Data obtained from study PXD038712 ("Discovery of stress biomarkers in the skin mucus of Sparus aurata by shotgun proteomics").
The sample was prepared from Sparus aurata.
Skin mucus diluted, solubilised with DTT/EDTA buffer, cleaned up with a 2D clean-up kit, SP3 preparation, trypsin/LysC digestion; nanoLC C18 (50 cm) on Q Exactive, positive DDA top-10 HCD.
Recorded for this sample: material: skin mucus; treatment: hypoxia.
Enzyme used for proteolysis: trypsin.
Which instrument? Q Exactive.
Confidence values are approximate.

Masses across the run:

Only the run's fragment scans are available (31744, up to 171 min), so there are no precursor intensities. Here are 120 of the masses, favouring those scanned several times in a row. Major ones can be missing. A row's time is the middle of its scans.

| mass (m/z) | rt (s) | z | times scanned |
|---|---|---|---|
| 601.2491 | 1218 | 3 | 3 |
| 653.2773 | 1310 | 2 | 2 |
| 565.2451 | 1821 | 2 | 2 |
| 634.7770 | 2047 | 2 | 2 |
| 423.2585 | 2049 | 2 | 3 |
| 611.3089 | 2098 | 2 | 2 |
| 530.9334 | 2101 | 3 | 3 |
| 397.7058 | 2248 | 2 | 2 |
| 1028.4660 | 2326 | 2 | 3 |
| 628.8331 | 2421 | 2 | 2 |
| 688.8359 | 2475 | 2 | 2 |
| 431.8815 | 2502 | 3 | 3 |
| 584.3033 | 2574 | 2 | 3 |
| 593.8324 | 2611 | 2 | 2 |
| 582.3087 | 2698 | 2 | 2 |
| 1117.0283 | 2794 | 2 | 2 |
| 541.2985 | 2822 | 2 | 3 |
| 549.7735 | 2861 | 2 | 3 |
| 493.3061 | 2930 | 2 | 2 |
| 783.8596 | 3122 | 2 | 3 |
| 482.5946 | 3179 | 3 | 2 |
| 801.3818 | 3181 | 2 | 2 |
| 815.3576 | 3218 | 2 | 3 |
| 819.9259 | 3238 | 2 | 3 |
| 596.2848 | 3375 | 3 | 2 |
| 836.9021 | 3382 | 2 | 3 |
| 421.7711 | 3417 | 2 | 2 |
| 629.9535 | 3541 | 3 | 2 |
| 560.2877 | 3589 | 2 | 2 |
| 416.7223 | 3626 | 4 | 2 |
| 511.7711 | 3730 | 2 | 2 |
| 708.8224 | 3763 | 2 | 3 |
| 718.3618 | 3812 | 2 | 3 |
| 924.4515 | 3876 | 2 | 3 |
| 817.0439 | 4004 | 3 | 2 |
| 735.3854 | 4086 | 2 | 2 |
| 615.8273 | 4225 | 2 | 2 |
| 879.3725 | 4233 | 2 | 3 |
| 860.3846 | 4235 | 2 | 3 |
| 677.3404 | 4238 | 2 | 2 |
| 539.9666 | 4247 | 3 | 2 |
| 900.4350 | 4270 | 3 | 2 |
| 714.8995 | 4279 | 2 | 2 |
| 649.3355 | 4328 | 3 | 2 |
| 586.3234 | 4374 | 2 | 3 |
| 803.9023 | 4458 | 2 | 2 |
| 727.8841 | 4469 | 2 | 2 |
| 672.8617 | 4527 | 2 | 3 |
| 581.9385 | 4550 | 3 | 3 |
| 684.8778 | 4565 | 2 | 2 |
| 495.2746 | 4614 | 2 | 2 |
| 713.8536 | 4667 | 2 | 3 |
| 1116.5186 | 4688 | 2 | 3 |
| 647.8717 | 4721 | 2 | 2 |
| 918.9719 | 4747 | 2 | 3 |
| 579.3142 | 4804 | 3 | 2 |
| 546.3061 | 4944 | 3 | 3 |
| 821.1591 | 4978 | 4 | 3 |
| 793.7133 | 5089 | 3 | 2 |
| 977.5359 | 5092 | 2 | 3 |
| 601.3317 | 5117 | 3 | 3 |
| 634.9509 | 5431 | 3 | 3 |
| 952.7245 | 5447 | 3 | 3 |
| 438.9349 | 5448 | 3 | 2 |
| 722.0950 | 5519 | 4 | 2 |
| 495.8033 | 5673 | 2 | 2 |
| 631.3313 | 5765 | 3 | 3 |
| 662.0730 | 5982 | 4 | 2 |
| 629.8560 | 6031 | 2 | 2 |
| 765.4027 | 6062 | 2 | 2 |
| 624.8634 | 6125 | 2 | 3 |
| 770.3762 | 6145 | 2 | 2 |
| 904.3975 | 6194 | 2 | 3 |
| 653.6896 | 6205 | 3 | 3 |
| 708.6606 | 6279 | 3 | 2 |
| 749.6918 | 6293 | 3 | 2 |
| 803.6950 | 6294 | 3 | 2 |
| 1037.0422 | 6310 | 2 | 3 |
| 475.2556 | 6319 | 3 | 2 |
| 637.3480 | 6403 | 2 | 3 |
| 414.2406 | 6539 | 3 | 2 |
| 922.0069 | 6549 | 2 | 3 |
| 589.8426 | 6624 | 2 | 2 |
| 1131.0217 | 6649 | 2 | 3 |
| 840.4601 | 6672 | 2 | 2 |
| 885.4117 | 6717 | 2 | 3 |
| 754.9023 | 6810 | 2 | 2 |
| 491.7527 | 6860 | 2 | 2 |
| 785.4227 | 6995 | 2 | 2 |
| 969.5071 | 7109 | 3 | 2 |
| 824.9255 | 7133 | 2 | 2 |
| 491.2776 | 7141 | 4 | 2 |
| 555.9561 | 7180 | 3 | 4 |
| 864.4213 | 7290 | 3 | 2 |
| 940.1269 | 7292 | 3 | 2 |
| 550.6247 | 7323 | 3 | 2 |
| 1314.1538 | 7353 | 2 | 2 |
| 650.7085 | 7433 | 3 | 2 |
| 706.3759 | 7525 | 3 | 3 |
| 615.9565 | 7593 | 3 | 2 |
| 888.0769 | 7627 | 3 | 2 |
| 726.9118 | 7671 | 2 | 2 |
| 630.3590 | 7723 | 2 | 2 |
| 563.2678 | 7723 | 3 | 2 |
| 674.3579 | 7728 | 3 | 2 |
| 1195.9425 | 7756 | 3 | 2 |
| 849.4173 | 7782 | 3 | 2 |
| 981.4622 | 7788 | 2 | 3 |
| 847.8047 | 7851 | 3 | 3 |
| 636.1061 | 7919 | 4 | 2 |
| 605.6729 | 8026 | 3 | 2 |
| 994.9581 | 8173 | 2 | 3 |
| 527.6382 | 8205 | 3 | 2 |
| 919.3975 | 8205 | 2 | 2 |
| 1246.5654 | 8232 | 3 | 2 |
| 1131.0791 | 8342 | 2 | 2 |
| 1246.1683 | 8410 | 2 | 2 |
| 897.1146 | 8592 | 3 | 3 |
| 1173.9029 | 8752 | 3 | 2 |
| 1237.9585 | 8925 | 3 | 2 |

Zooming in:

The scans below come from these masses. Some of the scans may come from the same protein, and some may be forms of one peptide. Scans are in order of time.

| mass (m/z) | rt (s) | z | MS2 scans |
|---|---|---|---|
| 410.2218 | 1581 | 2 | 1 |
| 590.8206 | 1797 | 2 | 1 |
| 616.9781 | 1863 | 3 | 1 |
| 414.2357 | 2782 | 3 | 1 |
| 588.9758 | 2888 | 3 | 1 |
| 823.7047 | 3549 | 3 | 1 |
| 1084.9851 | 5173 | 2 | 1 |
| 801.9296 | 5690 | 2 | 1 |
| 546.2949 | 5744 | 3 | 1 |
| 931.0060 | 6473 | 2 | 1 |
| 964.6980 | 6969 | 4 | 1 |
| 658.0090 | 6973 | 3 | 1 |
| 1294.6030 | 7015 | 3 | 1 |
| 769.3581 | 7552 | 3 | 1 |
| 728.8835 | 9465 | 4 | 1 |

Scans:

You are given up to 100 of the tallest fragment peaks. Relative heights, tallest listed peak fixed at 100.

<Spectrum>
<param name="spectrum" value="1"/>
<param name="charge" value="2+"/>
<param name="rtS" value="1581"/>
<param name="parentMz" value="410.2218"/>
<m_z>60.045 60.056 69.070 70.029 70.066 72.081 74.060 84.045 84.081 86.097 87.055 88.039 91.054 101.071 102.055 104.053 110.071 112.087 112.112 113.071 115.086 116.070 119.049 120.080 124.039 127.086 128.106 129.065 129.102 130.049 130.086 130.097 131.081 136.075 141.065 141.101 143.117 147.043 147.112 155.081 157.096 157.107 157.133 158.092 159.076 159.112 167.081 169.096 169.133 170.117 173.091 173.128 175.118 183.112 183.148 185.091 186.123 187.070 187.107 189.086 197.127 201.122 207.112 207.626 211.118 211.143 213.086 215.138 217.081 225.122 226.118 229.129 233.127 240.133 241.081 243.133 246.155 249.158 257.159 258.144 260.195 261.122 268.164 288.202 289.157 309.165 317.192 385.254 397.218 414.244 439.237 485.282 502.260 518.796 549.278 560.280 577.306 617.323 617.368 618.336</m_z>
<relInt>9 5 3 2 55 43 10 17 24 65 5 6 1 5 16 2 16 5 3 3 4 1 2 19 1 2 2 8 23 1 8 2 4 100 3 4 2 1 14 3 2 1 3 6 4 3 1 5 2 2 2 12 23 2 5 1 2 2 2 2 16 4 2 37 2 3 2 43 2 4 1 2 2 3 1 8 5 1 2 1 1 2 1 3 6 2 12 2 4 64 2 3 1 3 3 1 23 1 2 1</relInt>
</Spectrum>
Ion assignments: 175.118 = y1 +R, 246.155 = y2 +A, 317.192 = y3 +A, 414.244 = y4 +P, 207.626 = y4 2+, 577.306 = y5 +Y, 289.157 = y5 2+, 243.133 = b2 +EI, 157.107 = y1-H2O, 158.092 = y1-NH3, 229.129 = y2-NH3, 397.218 = y4-NH3, 560.280 = y5-NH3, 225.122 = b2-H2O, 102.055 = a1, 215.138 = a2, 141.101 = int. PA-CO, 169.096 = int. PA, 233.127 = int. YP-CO, 240.133 = int. PAA, 261.122 = int. YP, 70.066 = immonium P, 84.045 = immonium E-H2O, 86.097 = immonium L/I, 112.087 = immonium R-NH3, 136.075 = immonium Y
Assignment: EIYPAAR, probability 0.98
Source protein: Caspase-1 (casp1, A8E0J8)

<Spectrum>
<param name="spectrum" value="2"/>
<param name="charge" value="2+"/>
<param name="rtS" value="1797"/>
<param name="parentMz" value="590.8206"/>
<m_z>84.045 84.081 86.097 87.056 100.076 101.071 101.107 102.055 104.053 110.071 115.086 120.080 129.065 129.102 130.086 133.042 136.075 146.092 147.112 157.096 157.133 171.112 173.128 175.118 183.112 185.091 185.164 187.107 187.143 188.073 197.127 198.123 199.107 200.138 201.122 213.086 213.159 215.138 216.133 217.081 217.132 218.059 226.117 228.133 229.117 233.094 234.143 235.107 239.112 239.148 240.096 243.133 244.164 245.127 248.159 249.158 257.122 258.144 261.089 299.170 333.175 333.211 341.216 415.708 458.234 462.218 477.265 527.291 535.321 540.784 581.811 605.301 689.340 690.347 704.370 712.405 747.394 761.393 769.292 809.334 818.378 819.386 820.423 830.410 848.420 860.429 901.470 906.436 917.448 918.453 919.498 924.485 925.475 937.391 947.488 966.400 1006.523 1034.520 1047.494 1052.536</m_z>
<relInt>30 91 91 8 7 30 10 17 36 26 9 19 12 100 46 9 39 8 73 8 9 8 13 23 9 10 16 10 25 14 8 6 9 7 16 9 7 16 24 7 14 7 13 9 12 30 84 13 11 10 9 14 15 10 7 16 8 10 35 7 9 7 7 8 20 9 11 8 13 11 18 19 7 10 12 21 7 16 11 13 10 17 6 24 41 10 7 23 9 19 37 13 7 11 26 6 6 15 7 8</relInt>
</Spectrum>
Ion assignments: 147.112 = y1 +K, 234.143 = y2 +S, 333.211 = y3 +V, 477.265 = y5 +GS, 458.234 = b4, 605.301 = b5 +F, 704.370 = b6 +V, 761.393 = b7 +G, 848.420 = b8 +S, 947.488 = b9 +V, 1034.520 = b10 +S, 129.102 = y1-H2O, 130.086 = y1-NH3, 216.133 = y2-H2O, 820.423 = y8-H2O, 239.148 = b2-NH3, 830.410 = b8-H2O, 415.708 = b8-H2O 2+, 919.498 = a9, 1006.523 = a10, 581.811 = precursor-H2O 2+, 84.081 = immonium K-NH3, 101.107 = immonium K, 120.080 = immonium F
Assignment: VRSDFVGSVSK, probability 0.99
Source protein: Caspase-1 (casp1, A8E0J8)
Probable co-eluting peptide: MEVEVQEGEK, 2+, precursor 589.27. Ions: 261.089 = b2, 333.175 = y3, 462.218 = y4, 689.340 = y6, 917.448 = y8

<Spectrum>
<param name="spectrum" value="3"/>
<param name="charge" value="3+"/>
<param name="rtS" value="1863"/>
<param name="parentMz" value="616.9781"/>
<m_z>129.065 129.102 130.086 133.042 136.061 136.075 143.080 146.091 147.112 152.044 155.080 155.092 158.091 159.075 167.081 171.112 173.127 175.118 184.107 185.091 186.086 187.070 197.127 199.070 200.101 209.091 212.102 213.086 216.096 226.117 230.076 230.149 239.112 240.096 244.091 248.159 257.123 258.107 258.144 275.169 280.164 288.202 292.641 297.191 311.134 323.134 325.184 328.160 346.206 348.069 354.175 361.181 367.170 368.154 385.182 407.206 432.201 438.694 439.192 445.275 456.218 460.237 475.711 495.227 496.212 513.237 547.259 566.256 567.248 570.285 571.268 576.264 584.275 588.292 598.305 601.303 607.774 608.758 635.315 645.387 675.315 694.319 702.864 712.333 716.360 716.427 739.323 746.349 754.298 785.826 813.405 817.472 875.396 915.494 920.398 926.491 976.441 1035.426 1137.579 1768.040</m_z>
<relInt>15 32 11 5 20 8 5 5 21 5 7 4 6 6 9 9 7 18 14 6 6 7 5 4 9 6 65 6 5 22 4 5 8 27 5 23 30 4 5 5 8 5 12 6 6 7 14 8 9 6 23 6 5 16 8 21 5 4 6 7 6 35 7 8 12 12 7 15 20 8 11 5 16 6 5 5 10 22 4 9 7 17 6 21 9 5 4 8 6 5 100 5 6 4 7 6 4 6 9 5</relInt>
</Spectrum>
Ion assignments: 147.112 = y1 +K, 248.159 = y2 +T, 460.237 = y4 +PD, 588.292 = y5 +Q, 813.405 = y7 +PQ, 407.206 = y7 2+, 926.491 = y8 +I, 1137.579 = y10 +PN, 257.123 = b2 +QQ, 385.182 = b3 +Q, 513.237 = b4 +Q, 584.275 = b5 +A, 712.333 = b6 +Q, 129.102 = y1-H2O, 130.086 = y1-NH3, 230.149 = y2-H2O, 570.285 = y5-H2O, 571.268 = y5-NH3, 239.112 = b2-H2O, 240.096 = b2-NH3, 367.170 = b3-H2O, 368.154 = b3-NH3, 495.227 = b4-H2O, 496.212 = b4-NH3, 567.248 = b5-NH3, 694.319 = b6-H2O, 184.107 = int. PN-CO, 185.091 = int. PD-CO, 200.101 = int. QA, 212.102 = int. PN, 213.086 = int. PD, 226.117 = int. QP, 325.184 = int. PNI, 328.160 = int. QQA, 354.175 = int. PQQ, 456.218 = int. QQQA, 566.256 = int. PQQPD
Assignment: QQQQAQPNIPQQPDTK, probability 0.99
Source protein: ubiquitinyl hydrolase 1 (ATXN3, A0A671W4T9)

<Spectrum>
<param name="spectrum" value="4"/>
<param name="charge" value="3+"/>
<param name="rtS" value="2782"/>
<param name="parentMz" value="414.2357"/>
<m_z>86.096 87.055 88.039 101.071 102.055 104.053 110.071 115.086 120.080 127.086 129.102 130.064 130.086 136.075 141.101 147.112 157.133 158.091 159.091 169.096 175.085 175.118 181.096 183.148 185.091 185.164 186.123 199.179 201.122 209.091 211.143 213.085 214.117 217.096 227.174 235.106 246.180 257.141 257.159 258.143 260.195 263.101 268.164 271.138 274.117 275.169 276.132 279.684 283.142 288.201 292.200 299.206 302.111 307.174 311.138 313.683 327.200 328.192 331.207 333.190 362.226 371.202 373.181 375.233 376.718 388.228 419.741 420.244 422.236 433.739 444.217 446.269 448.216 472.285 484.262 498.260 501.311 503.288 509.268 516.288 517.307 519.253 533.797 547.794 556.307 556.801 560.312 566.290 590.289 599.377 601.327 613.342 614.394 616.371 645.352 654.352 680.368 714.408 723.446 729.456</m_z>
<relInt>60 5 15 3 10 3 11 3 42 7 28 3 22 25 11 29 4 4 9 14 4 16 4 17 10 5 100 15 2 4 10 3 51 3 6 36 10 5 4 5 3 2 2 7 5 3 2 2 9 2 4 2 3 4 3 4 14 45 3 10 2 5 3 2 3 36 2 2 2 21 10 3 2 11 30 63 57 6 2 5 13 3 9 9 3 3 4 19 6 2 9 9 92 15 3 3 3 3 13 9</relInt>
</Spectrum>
Ion assignments: no assignments
Assignment: no peptide assigned

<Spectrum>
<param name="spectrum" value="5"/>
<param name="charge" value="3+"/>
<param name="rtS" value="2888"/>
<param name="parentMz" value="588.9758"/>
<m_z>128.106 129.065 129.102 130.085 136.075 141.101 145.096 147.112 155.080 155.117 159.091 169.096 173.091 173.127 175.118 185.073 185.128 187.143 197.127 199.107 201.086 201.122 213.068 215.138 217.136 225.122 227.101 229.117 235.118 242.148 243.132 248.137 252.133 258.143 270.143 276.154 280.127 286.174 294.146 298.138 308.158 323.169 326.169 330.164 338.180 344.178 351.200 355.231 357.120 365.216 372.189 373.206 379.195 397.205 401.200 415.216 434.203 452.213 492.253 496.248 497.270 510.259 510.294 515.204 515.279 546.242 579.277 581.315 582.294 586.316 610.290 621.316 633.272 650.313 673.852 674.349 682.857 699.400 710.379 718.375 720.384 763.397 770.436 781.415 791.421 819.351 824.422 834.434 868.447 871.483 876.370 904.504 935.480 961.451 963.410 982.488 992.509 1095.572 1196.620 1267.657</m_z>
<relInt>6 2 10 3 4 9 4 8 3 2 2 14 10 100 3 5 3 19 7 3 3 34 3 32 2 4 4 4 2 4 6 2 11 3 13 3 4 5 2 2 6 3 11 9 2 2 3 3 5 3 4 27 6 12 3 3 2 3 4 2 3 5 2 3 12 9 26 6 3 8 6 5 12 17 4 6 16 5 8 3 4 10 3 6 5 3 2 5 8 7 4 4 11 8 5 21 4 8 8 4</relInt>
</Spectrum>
Ion assignments: 147.112 = y1 +K, 276.154 = y2 +E, 373.206 = y3 +P, 510.259 = y4 +H, 710.379 = y6 +SL, 781.415 = y7 +A, 868.447 = y8 +S, 982.488 = y9 +N, 1095.572 = y10 +I, 1196.620 = y11 +T, 1267.657 = y12 +A, 682.857 = y13 2+ +P, 718.375 = y14 2+ +A, 201.122 = b2 +TV, 330.164 = b3 +E, 401.200 = b4 +A, 129.102 = y1-H2O, 130.085 = y1-NH3, 258.143 = y2-H2O, 492.253 = y4-H2O, 673.852 = y13-H2O 2+, 674.349 = y13-NH3 2+, 173.127 = a2, 252.133 = int. PAT-H2O, 270.143 = int. PAT, 280.127 = int. EAP-H2O, 286.174 = int. ATI, 298.138 = int. EAP, 338.180 = int. SLH, 397.205 = int. VEAP, 497.270 = int. PATIN
Assignment: TVEAPATINSASLHPEK, probability 0.99
Source protein: Serine-threonine kinase receptor-associated protein (STRAP, A0A671V5K3)

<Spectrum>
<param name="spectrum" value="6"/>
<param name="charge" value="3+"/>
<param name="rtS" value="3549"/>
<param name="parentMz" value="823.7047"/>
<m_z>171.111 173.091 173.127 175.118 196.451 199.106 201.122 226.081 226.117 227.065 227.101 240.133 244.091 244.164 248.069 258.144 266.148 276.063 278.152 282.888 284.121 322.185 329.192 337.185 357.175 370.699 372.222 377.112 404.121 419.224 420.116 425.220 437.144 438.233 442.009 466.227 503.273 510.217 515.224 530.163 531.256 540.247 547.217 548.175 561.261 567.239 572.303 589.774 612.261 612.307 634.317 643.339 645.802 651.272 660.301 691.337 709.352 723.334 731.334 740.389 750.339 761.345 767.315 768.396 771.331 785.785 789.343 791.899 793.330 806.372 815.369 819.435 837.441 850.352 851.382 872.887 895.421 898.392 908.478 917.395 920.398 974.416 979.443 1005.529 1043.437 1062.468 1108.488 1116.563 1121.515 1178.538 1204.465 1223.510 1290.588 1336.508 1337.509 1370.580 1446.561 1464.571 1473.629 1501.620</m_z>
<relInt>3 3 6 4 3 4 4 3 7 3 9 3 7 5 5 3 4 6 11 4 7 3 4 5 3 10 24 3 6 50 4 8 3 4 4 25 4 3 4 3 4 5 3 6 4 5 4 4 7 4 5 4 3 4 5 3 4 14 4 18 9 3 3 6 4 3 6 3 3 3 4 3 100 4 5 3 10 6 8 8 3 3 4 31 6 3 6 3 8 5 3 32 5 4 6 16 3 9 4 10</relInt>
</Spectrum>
Ion assignments: 372.222 = y3 +PQK, 572.303 = y5 +AE, 643.339 = y6 +A, 740.389 = y7 +P, 370.699 = y7 2+, 837.441 = y8 +P, 419.224 = y8 2+, 908.478 = y9 +A, 1005.529 = y10 +P, 503.273 = y10 2+, 171.111 = b2 +LG, 531.256 = b5 +LSC(+57.02), 660.301 = b6 +E, 789.343 = b7 +E, 917.395 = b8 +Q, 974.416 = b9 +G, 1336.508 = b12 +SC(+57.02)D, 1464.571 = b13 +Q, 258.144 = y2-NH3, 819.435 = y8-H2O, 1116.563 = y11-NH3, 771.331 = b7-H2O, 1043.437 = b10-H2O, 1204.465 = b11-NH3, 1446.561 = b13-H2O, 761.345 = a7, 173.127 = int. LS-CO, 199.106 = int. EP-CO, 201.122 = int. LS, 226.117 = int. QP, 227.101 = int. EP, 240.133 = int. PAA, 244.091 = int. DQ, 248.069 = int. SC(+57.02), 266.148 = int. PAP, 276.063 = int. C(+57.02)D, 337.185 = int. APPA, 377.112 = int. SC(+57.02)E, 404.121 = int. C(+57.02)DQ, 420.116 = int. GSC(+57.02)D, 466.227 = int. PPAAE
Assignment: LGLSC(+57.02)EEQGSC(+57.02)DQPAPPAAEPQK, probability 0.99
Source protein: Caspase-1 (casp1, A8E0J8)

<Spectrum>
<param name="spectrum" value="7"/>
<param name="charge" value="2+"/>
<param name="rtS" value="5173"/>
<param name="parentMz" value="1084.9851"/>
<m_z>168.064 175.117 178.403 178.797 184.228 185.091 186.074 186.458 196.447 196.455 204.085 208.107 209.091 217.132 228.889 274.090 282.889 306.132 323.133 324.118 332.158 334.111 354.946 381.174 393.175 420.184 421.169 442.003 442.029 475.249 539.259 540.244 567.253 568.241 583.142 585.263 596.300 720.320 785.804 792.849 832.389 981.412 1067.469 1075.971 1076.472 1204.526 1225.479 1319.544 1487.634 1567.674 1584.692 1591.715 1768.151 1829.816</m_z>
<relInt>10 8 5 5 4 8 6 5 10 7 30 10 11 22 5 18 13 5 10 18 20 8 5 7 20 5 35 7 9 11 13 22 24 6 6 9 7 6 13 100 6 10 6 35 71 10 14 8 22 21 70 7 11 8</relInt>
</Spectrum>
Ion assignments: 475.249 = y4, 1204.526 = y10, 1319.544 = y11 +D, 1487.634 = y13 +PA, 1584.692 = y14 +P, 792.849 = y14 2+, 585.263 = b5, 1567.674 = y14-NH3, 208.107 = b2-H2O, 209.091 = b2-NH3, 323.133 = b3-H2O, 324.118 = b3-NH3, 420.184 = b4-H2O, 421.169 = b4-NH3, 567.253 = b5-H2O, 568.241 = b5-NH3, 1075.971 = precursor-H2O 2+, 1076.472 = precursor-NH3 2+, 381.174 = int. PPAD
Assignment: QPDPFPPADEENLDEDNVK, probability 0.90
Source protein: a variant or close relative of Caspase-1 (casp1, A8E0J8)

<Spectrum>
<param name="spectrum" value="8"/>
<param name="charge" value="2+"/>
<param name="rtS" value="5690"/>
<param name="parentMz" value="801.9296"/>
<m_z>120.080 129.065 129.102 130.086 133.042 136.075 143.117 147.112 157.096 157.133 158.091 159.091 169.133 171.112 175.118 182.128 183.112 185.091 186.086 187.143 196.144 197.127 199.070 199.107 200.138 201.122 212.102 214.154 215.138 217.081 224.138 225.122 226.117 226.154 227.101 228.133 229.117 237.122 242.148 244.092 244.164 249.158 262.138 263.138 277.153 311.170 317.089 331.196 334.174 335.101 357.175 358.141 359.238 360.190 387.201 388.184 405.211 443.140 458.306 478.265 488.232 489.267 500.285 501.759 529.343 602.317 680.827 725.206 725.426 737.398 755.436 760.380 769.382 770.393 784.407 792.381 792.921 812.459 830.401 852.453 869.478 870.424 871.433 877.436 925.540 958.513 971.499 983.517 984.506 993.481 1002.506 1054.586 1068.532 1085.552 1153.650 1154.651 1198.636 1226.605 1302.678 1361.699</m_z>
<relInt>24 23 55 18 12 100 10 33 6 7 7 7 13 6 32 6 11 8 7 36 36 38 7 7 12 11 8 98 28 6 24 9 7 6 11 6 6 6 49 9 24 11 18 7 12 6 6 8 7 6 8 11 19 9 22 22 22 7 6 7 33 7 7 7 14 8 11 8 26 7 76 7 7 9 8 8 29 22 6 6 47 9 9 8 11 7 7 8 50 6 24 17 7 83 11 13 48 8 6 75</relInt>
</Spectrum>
Ion assignments: 175.118 = y1 +R, 359.238 = y3 +AI, 458.306 = y4 +V, 529.343 = y5 +A, 755.436 = y7 +PE, 869.478 = y8 +N, 984.506 = y9 +D, 1085.552 = y10 +T, 1198.636 = y11 +L, 1361.699 = y12 +Y, 242.148 = b2 +QI, 405.211 = b3 +Y, 158.091 = y1-NH3, 852.453 = y8-NH3, 1068.532 = y10-NH3, 224.138 = b2-H2O, 225.122 = b2-NH3, 387.201 = b3-H2O, 388.184 = b3-NH3, 500.285 = b4-H2O, 602.317 = b5-NH3, 830.401 = b7-H2O, 1226.605 = b11-H2O, 214.154 = a2, 792.921 = precursor-H2O 2+, 143.117 = int. AV-CO, 171.112 = int. AV, 187.143 = int. LT-CO, 197.127 = int. LT-H2O, 199.070 = int. TD-H2O, 199.107 = int. PE-CO, 212.102 = int. NP, 215.138 = int. LT, 217.081 = int. TD, 227.101 = int. PE, 249.158 = int. IY-CO, 277.153 = int. IY, 136.075 = immonium Y
Assignment: QIYLTDNPEAVAIR, probability 0.99
Source protein: DCC-interacting protein 13-beta (APPL2, A0A671YMC7)

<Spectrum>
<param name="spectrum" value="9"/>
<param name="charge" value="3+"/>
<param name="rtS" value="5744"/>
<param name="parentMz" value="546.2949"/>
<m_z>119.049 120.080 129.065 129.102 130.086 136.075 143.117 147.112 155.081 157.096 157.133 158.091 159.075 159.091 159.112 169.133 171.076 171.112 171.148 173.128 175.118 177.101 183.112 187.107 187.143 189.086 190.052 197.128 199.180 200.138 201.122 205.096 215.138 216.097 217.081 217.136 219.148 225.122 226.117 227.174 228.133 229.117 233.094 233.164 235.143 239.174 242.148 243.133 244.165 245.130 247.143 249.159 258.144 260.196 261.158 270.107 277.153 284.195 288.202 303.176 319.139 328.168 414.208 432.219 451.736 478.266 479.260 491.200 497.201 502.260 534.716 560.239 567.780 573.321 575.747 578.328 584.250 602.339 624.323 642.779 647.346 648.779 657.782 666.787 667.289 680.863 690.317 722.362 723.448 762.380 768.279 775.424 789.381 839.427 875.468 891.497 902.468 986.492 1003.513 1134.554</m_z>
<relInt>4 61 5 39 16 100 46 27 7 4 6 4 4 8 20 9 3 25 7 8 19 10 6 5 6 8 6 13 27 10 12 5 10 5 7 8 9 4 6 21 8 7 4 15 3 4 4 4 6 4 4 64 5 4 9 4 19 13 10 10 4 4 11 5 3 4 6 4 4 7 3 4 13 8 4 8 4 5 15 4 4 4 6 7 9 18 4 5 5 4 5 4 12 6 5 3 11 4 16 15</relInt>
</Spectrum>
Ion assignments: 147.112 = y1 +K, 789.381 = y6, 902.468 = y7 +L, 451.736 = y7 2+, 1003.513 = y8 +T, 502.260 = y8 2+, 1134.554 = y9 +M, 567.780 = y9 2+, 624.323 = y10 2+ +L, 680.863 = y11 2+ +L, 277.153 = b2 +YI, 129.102 = y1-H2O, 130.086 = y1-NH3, 258.144 = y2-H2O, 986.492 = y8-NH3, 249.159 = a2, 136.075 = immonium Y
Assignment: YILLMTLQDRNEK, probability 0.99
Source protein: Malic enzyme (ME3, A0A671V5N0)

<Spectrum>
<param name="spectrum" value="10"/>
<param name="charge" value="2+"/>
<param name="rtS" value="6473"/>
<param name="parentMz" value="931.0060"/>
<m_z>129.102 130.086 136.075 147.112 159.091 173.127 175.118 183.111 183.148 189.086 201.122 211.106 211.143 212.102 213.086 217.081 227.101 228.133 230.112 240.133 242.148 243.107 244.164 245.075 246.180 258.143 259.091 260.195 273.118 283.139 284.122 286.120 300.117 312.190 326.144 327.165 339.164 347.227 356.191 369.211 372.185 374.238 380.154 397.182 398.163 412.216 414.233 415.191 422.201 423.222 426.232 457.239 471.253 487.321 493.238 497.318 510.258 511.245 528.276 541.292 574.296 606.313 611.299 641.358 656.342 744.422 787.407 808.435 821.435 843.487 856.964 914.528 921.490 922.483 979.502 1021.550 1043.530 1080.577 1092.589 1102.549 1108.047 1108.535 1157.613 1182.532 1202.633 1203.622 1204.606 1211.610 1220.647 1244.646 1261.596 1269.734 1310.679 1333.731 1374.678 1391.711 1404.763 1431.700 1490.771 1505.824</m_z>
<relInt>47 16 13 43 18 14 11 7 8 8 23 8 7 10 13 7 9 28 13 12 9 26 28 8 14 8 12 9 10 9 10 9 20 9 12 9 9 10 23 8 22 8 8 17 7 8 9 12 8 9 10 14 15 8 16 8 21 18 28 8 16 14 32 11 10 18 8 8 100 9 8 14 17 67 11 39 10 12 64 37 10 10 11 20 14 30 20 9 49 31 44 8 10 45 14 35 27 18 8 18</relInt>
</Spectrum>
Ion assignments: 147.112 = y1 +K, 423.222 = y3 +FE, 510.258 = y4 +S, 611.299 = y5 +T, 821.435 = y7 +PI, 922.483 = y8 +T, 1021.550 = y9 +V, 1092.589 = y10 +A, 1220.647 = y11 +Q, 1333.731 = y12 +I, 1404.763 = y13 +A, 1505.824 = y14 +T, 228.133 = b2 +LN, 356.191 = b3 +Q, 457.239 = b4 +T, 528.276 = b5 +A, 641.358 = b6 +I, 129.102 = y1-H2O, 130.086 = y1-NH3, 258.143 = y2-H2O, 1202.633 = y11-H2O, 1203.622 = y11-NH3, 808.435 = y15-H2O 2+, 211.106 = b2-NH3, 339.164 = b3-NH3, 511.245 = b5-NH3, 173.127 = int. VT-CO, 183.111 = int. VT-H2O, 183.148 = int. PI-CO, 189.086 = int. TS, 201.122 = int. VT, 211.143 = int. PI, 212.102 = int. QT-H2O, 230.112 = int. QT, 242.148 = int. IQ, 243.107 = int. NQ, 312.190 = int. TPI, 369.211 = int. AVTP, 414.233 = int. QTAI, 415.191 = int. NQTA
Assignment: LNQTAIQAVTPITSFEK, probability 0.99
Source protein: DCC-interacting protein 13-beta (APPL2, A0A671YMC7)
Probable co-eluting peptide: GTSWGLGGTC(+57.02)VNVGC(+57.02)IPK, 2+, precursor 931.95. Ions: 244.164 = y2, 574.296 = y5, 787.407 = y7, 1261.596 = y12, 1374.678 = y13, 1431.700 = y14

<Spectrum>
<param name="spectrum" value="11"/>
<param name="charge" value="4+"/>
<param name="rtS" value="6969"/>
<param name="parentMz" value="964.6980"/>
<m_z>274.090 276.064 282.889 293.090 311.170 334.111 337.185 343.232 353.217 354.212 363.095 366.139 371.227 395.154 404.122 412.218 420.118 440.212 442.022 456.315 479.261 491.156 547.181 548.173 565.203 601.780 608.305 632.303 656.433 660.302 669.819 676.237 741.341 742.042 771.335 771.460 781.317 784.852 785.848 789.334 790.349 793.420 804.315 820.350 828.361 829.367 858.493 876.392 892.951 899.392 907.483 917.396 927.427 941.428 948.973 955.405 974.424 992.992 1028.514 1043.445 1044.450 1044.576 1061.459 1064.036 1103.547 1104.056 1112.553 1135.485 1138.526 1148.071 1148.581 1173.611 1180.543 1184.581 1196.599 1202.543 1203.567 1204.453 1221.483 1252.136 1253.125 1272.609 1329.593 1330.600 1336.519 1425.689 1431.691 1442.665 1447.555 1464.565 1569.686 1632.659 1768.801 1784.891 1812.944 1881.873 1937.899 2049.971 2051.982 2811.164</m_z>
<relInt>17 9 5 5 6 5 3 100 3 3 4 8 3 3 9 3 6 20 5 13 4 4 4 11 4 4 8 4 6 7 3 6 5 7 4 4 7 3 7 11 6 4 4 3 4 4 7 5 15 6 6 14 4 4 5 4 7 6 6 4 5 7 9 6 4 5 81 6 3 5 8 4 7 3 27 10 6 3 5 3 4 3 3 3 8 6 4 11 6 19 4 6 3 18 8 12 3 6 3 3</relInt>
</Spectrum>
Ion assignments: 343.232 = y3 +PVK, 456.315 = y4 +I, 656.433 = y6 +SL, 771.460 = y7 +D, 858.493 = y8 +S, 1044.576 = y9 +W, 1173.611 = y10 +E, 1431.691 = y12 +EE, 1784.891 = y15 +PQK, 892.951 = y15 2+, 992.992 = y17 2+ +AE, 1028.514 = y18 2+ +A, 1064.036 = y19 2+ +A, 1112.553 = y20 2+ +P, 742.042 = y20 3+, 1148.071 = y21 2+ +A, 1196.599 = y22 2+ +P, 371.227 = b4, 660.302 = b6 +C(+57.02)E, 789.334 = b7 +E, 917.396 = b8 +Q, 974.424 = b9 +G, 1061.459 = b10 +S, 1221.483 = b11 +C(+57.02), 1336.519 = b12 +D, 1464.565 = b13 +Q, 1632.659 = b15 +PA, 948.973 = y16-NH3 2+, 1103.547 = y20-H2O 2+, 1104.056 = y20-NH3 2+, 1252.136 = y23-NH3 2+, 353.217 = b4-H2O, 771.335 = b7-H2O, 899.392 = b8-H2O, 1043.445 = b10-H2O, 1204.453 = b11-NH3, 1447.555 = b13-NH3, 632.303 = a6, 276.064 = int. C(+57.02)D, 311.170 = int. APAA, 337.185 = int. PAPA, 354.212 = int. PQK, 363.095 = int. SC(+57.02)D, 404.122 = int. C(+57.02)DQ, 420.118 = int. GSC(+57.02)D, 440.212 = int. PAAAE, 479.261 = int. PAPAAA, 491.156 = int. SC(+57.02)DQ, 547.181 = int. C(+57.02)EEQ, 741.341 = int. PQKEEE, 1044.450 = b10-H2O 13C, 1148.581 = y21 2+ 13C
Assignment: LGLSC(+57.02)EEQGSC(+57.02)DQPAPAAAEPQKEEEWSDSLIPVK, probability 0.99
Source protein: a variant or close relative of Caspase-1 (casp1, A8E0J8)

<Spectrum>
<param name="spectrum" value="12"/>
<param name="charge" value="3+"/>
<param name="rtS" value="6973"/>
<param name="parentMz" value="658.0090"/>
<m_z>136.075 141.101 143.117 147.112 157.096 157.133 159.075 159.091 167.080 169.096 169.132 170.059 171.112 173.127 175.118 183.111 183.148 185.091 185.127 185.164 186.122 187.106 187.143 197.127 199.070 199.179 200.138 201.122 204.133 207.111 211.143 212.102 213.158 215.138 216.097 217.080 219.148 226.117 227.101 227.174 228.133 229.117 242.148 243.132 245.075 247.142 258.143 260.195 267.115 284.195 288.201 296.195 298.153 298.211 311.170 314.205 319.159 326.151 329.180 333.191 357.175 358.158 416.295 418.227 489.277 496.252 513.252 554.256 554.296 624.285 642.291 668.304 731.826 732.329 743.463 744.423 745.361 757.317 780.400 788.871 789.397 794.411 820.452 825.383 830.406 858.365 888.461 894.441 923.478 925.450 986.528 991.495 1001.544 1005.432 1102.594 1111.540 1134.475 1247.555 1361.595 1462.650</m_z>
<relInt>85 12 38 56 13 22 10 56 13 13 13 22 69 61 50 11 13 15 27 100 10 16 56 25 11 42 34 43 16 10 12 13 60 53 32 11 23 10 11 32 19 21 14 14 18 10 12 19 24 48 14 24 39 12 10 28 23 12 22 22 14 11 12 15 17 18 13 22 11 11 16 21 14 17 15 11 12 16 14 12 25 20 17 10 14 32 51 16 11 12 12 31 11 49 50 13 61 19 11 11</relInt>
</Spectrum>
Ion assignments: 175.118 = y1 +R, 513.252 = y4 +SHN, 642.291 = y5 +E, 757.317 = y6 +D, 858.365 = y7 +T, 1005.432 = y8 +F, 1134.475 = y9 +E, 1247.555 = y10 +I, 624.285 = y10 2+, 1361.595 = y11 +N, 1462.650 = y12 +T, 731.826 = y12 2+, 171.112 = b2 +VA, 284.195 = b3 +L, 143.117 = a2, 732.329 = y12 2+ 13C
Assignment: VALLITNIEFTDESHNR, probability 0.99
Source protein: Caspase-1 (casp1, A8E0J8)

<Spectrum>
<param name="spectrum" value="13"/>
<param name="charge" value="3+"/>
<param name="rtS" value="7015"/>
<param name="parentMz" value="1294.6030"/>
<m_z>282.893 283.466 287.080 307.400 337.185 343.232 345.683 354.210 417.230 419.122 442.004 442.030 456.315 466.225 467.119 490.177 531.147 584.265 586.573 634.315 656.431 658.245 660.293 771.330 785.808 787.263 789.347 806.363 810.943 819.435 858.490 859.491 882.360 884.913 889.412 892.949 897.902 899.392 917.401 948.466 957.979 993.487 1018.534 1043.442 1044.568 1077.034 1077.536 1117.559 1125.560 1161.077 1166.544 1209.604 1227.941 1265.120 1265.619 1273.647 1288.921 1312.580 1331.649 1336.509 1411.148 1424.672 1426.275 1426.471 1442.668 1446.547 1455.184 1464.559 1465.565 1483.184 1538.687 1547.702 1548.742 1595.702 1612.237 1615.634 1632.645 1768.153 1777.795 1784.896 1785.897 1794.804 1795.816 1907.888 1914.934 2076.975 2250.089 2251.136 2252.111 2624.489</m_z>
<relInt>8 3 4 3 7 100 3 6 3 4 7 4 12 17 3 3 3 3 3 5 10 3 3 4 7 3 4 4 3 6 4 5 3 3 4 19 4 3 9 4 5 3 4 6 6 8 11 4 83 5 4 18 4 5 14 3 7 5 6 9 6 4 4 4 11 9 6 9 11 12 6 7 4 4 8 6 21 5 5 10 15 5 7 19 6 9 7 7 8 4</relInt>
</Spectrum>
Against scan 6, this peptide measures about 1412.69 Da heavier. The peaks in common include that scan's b6, b7, b8, b12 and b13. Moved by the same mass, divided by the ion's charge: scan 6's y3 to 1784.896 (y15 here), y7 2+ to 1077.034 (y19 2+ here), y8 to 2250.089 (y20 here), y8 2+ to 1125.560 (y20 2+ here), y10 2+ to 1209.604 (y22 2+ here).
Ion assignments: 343.232 = y3 +PVK, 456.315 = y4 +I, 656.431 = y6 +SL, 858.490 = y8 +SD, 1044.568 = y9 +W, 1784.896 = y15, 892.949 = y15 2+, 1077.034 = y19 2+, 2250.089 = y20 +P, 1125.560 = y20 2+, 1161.077 = y21 2+ +A, 1209.604 = y22 2+ +P, 1273.647 = y23 2+ +Q, 1411.148 = y25 2+ +C(+57.02)D, 1483.184 = y27 2+ +GS, 660.293 = b6, 789.347 = b7 +E, 917.401 = b8 +Q, 1336.509 = b12, 1464.559 = b13 +Q, 1632.645 = b15 +PA, 948.466 = y16-H2O 2+, 1265.120 = y23-NH3 2+, 1538.687 = y28-NH3 2+, 771.330 = b7-H2O, 899.392 = b8-H2O, 1043.442 = b10-H2O, 1446.547 = b13-H2O, 1615.634 = b15-NH3, 1288.921 = precursor-NH3 3+, 337.185 = int. APPA, 354.210 = int. PQK, 419.122 = int. C(+57.02)EE, 466.225 = int. PPAAE, 1077.536 = y19 2+ 13C, 1465.565 = b13 13C, 1785.897 = y15 13C
Assignment: LGLSC(+57.02)EEQGSC(+57.02)DQPAPPAAEPQKEEEWSDSLIPVK, probability 0.90
Source protein: Caspase-1 (casp1, A8E0J8)

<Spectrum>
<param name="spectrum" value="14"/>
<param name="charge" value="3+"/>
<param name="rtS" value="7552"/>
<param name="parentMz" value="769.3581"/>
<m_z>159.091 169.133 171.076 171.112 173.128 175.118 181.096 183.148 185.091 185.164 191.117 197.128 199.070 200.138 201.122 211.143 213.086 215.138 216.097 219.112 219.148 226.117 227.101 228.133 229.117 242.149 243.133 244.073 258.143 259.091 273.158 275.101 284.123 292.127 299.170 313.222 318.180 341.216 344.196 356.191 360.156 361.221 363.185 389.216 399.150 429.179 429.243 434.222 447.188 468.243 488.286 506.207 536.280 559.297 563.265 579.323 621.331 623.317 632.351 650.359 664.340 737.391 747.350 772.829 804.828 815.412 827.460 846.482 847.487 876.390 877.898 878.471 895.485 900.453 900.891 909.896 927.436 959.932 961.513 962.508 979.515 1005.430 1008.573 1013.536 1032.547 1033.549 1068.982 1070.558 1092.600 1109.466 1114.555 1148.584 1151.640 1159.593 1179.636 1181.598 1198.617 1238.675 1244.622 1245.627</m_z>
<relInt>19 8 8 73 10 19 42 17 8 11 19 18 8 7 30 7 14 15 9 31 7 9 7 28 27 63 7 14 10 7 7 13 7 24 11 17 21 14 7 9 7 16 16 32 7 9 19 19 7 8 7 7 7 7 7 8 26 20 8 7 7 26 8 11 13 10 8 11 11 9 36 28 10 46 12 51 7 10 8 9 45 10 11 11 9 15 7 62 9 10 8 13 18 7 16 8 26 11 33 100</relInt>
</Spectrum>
Ion assignments: no assignments
Assignment: no peptide assigned
Some peaks fit a peptide that may have been co-isolated: LGGLQGLYSAYIQR, 2+, precursor 769.92. Ions: 171.112 = b2, 175.118 = y1, 228.133 = b3, 341.216 = b4, 579.323 = y4, 650.359 = y5, 737.391 = y6, 900.453 = y7, 1013.536 = y8, 1070.558 = y9, 1198.617 = y10

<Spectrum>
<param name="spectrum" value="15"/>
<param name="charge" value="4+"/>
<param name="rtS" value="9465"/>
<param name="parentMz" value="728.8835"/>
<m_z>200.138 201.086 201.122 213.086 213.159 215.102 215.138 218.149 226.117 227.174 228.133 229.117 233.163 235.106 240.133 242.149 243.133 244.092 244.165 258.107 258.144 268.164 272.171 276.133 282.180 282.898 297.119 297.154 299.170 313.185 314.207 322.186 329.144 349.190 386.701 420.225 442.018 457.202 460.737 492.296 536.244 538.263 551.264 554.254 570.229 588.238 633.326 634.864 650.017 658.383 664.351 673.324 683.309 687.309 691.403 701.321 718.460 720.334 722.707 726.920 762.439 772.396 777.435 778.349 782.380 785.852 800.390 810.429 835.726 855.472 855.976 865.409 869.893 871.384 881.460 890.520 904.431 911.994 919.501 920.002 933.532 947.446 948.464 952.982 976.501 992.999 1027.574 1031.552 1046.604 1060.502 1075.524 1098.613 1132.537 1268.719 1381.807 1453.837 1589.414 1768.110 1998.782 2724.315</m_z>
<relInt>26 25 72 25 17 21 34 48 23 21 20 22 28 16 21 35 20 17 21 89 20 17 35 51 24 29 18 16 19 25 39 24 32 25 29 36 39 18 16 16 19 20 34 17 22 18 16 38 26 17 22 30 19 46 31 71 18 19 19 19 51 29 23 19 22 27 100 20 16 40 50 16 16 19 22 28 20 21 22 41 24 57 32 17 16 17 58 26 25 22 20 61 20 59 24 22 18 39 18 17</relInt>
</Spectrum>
Ion assignments: 218.149 = y2 +AK, 349.190 = y3 +M, 420.225 = y4 +A, 551.264 = y5 +M, 276.133 = y5 2+, 664.351 = y6 +I, 777.435 = y7 +L, 890.520 = y8 +L, 1027.574 = y9 +H, 1098.613 = y10 +A, 1268.719 = y12 +GI, 634.864 = y12 2+, 1381.807 = y13 +L, 691.403 = y13 2+, 726.920 = y14 2+ +A, 762.439 = y15 2+ +A, 855.472 = y17 2+ +GE, 919.501 = y19 2+ +GA, 201.122 = b2 +IS, 554.254 = b5 +DHT, 701.321 = b6 +F, 800.390 = b7 +V, 947.446 = b8 +F, 1075.524 = b9 +Q, 538.263 = b9 2+, 1132.537 = b10 +G, 200.138 = y2-H2O, 536.244 = b5-H2O, 683.309 = b6-H2O, 782.380 = b7-H2O, 673.324 = a6, 772.396 = a7, 242.149 = int. ALG, 258.107 = int. AGE, 313.185 = int. AALG, 322.186 = int. IAH, 329.144 = int. AGEA, 855.976 = y17 2+ 13C, 920.002 = y19 2+ 13C
Assignment: ISDHTFVFQGAGEAALGIAHLLIMAMAK, probability 0.99
Source protein: Malic enzyme (ME3, A0A671V5N0)

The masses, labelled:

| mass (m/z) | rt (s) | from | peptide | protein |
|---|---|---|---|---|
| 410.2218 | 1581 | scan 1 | EIYPAAR | casp1 |
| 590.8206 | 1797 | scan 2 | VRSDFVGSVSK | casp1 |
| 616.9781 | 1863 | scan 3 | QQQQAQPNIPQQPDTK | ATXN3 |
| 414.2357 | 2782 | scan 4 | no label | - |
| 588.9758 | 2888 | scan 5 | TVEAPATINSASLHPEK | STRAP |
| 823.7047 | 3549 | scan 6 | LGLSC(+57.02)EEQGSC(+57.02)DQPAPPAAEPQK | casp1 |
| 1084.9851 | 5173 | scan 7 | QPDPFPPADEENLDEDNVK | a variant or close relative of casp1 |
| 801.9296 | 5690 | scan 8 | QIYLTDNPEAVAIR | APPL2 |
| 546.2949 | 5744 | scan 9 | YILLMTLQDRNEK | ME3 |
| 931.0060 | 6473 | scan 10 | LNQTAIQAVTPITSFEK | APPL2 |
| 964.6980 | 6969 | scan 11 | LGLSC(+57.02)EEQGSC(+57.02)DQPAPAAAEPQKEEEWSDSLIPVK | a variant or close relative of casp1 |
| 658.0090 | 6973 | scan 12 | VALLITNIEFTDESHNR | casp1 |
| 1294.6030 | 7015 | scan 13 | LGLSC(+57.02)EEQGSC(+57.02)DQPAPPAAEPQKEEEWSDSLIPVK | casp1 |
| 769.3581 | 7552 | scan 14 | no label | - |
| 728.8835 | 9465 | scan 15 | ISDHTFVFQGAGEAALGIAHLLIMAMAK | ME3 |

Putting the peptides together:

- Scans 1, 2, 6, 7, 11, 12 and 13: 7 peptides of Caspase-1 (casp1, A8E0J8) or of its close relatives.
- Scans 8 and 10: 2 peptides of DCC-interacting protein 13-beta (APPL2, A0A671YMC7). These scans cover residues 435-465 of its 723 residues.
- Scans 9 and 15: 2 peptides of Malic enzyme (ME3, A0A671V5N0). These scans cover residues 118-130 and 338-365 of its 615 residues.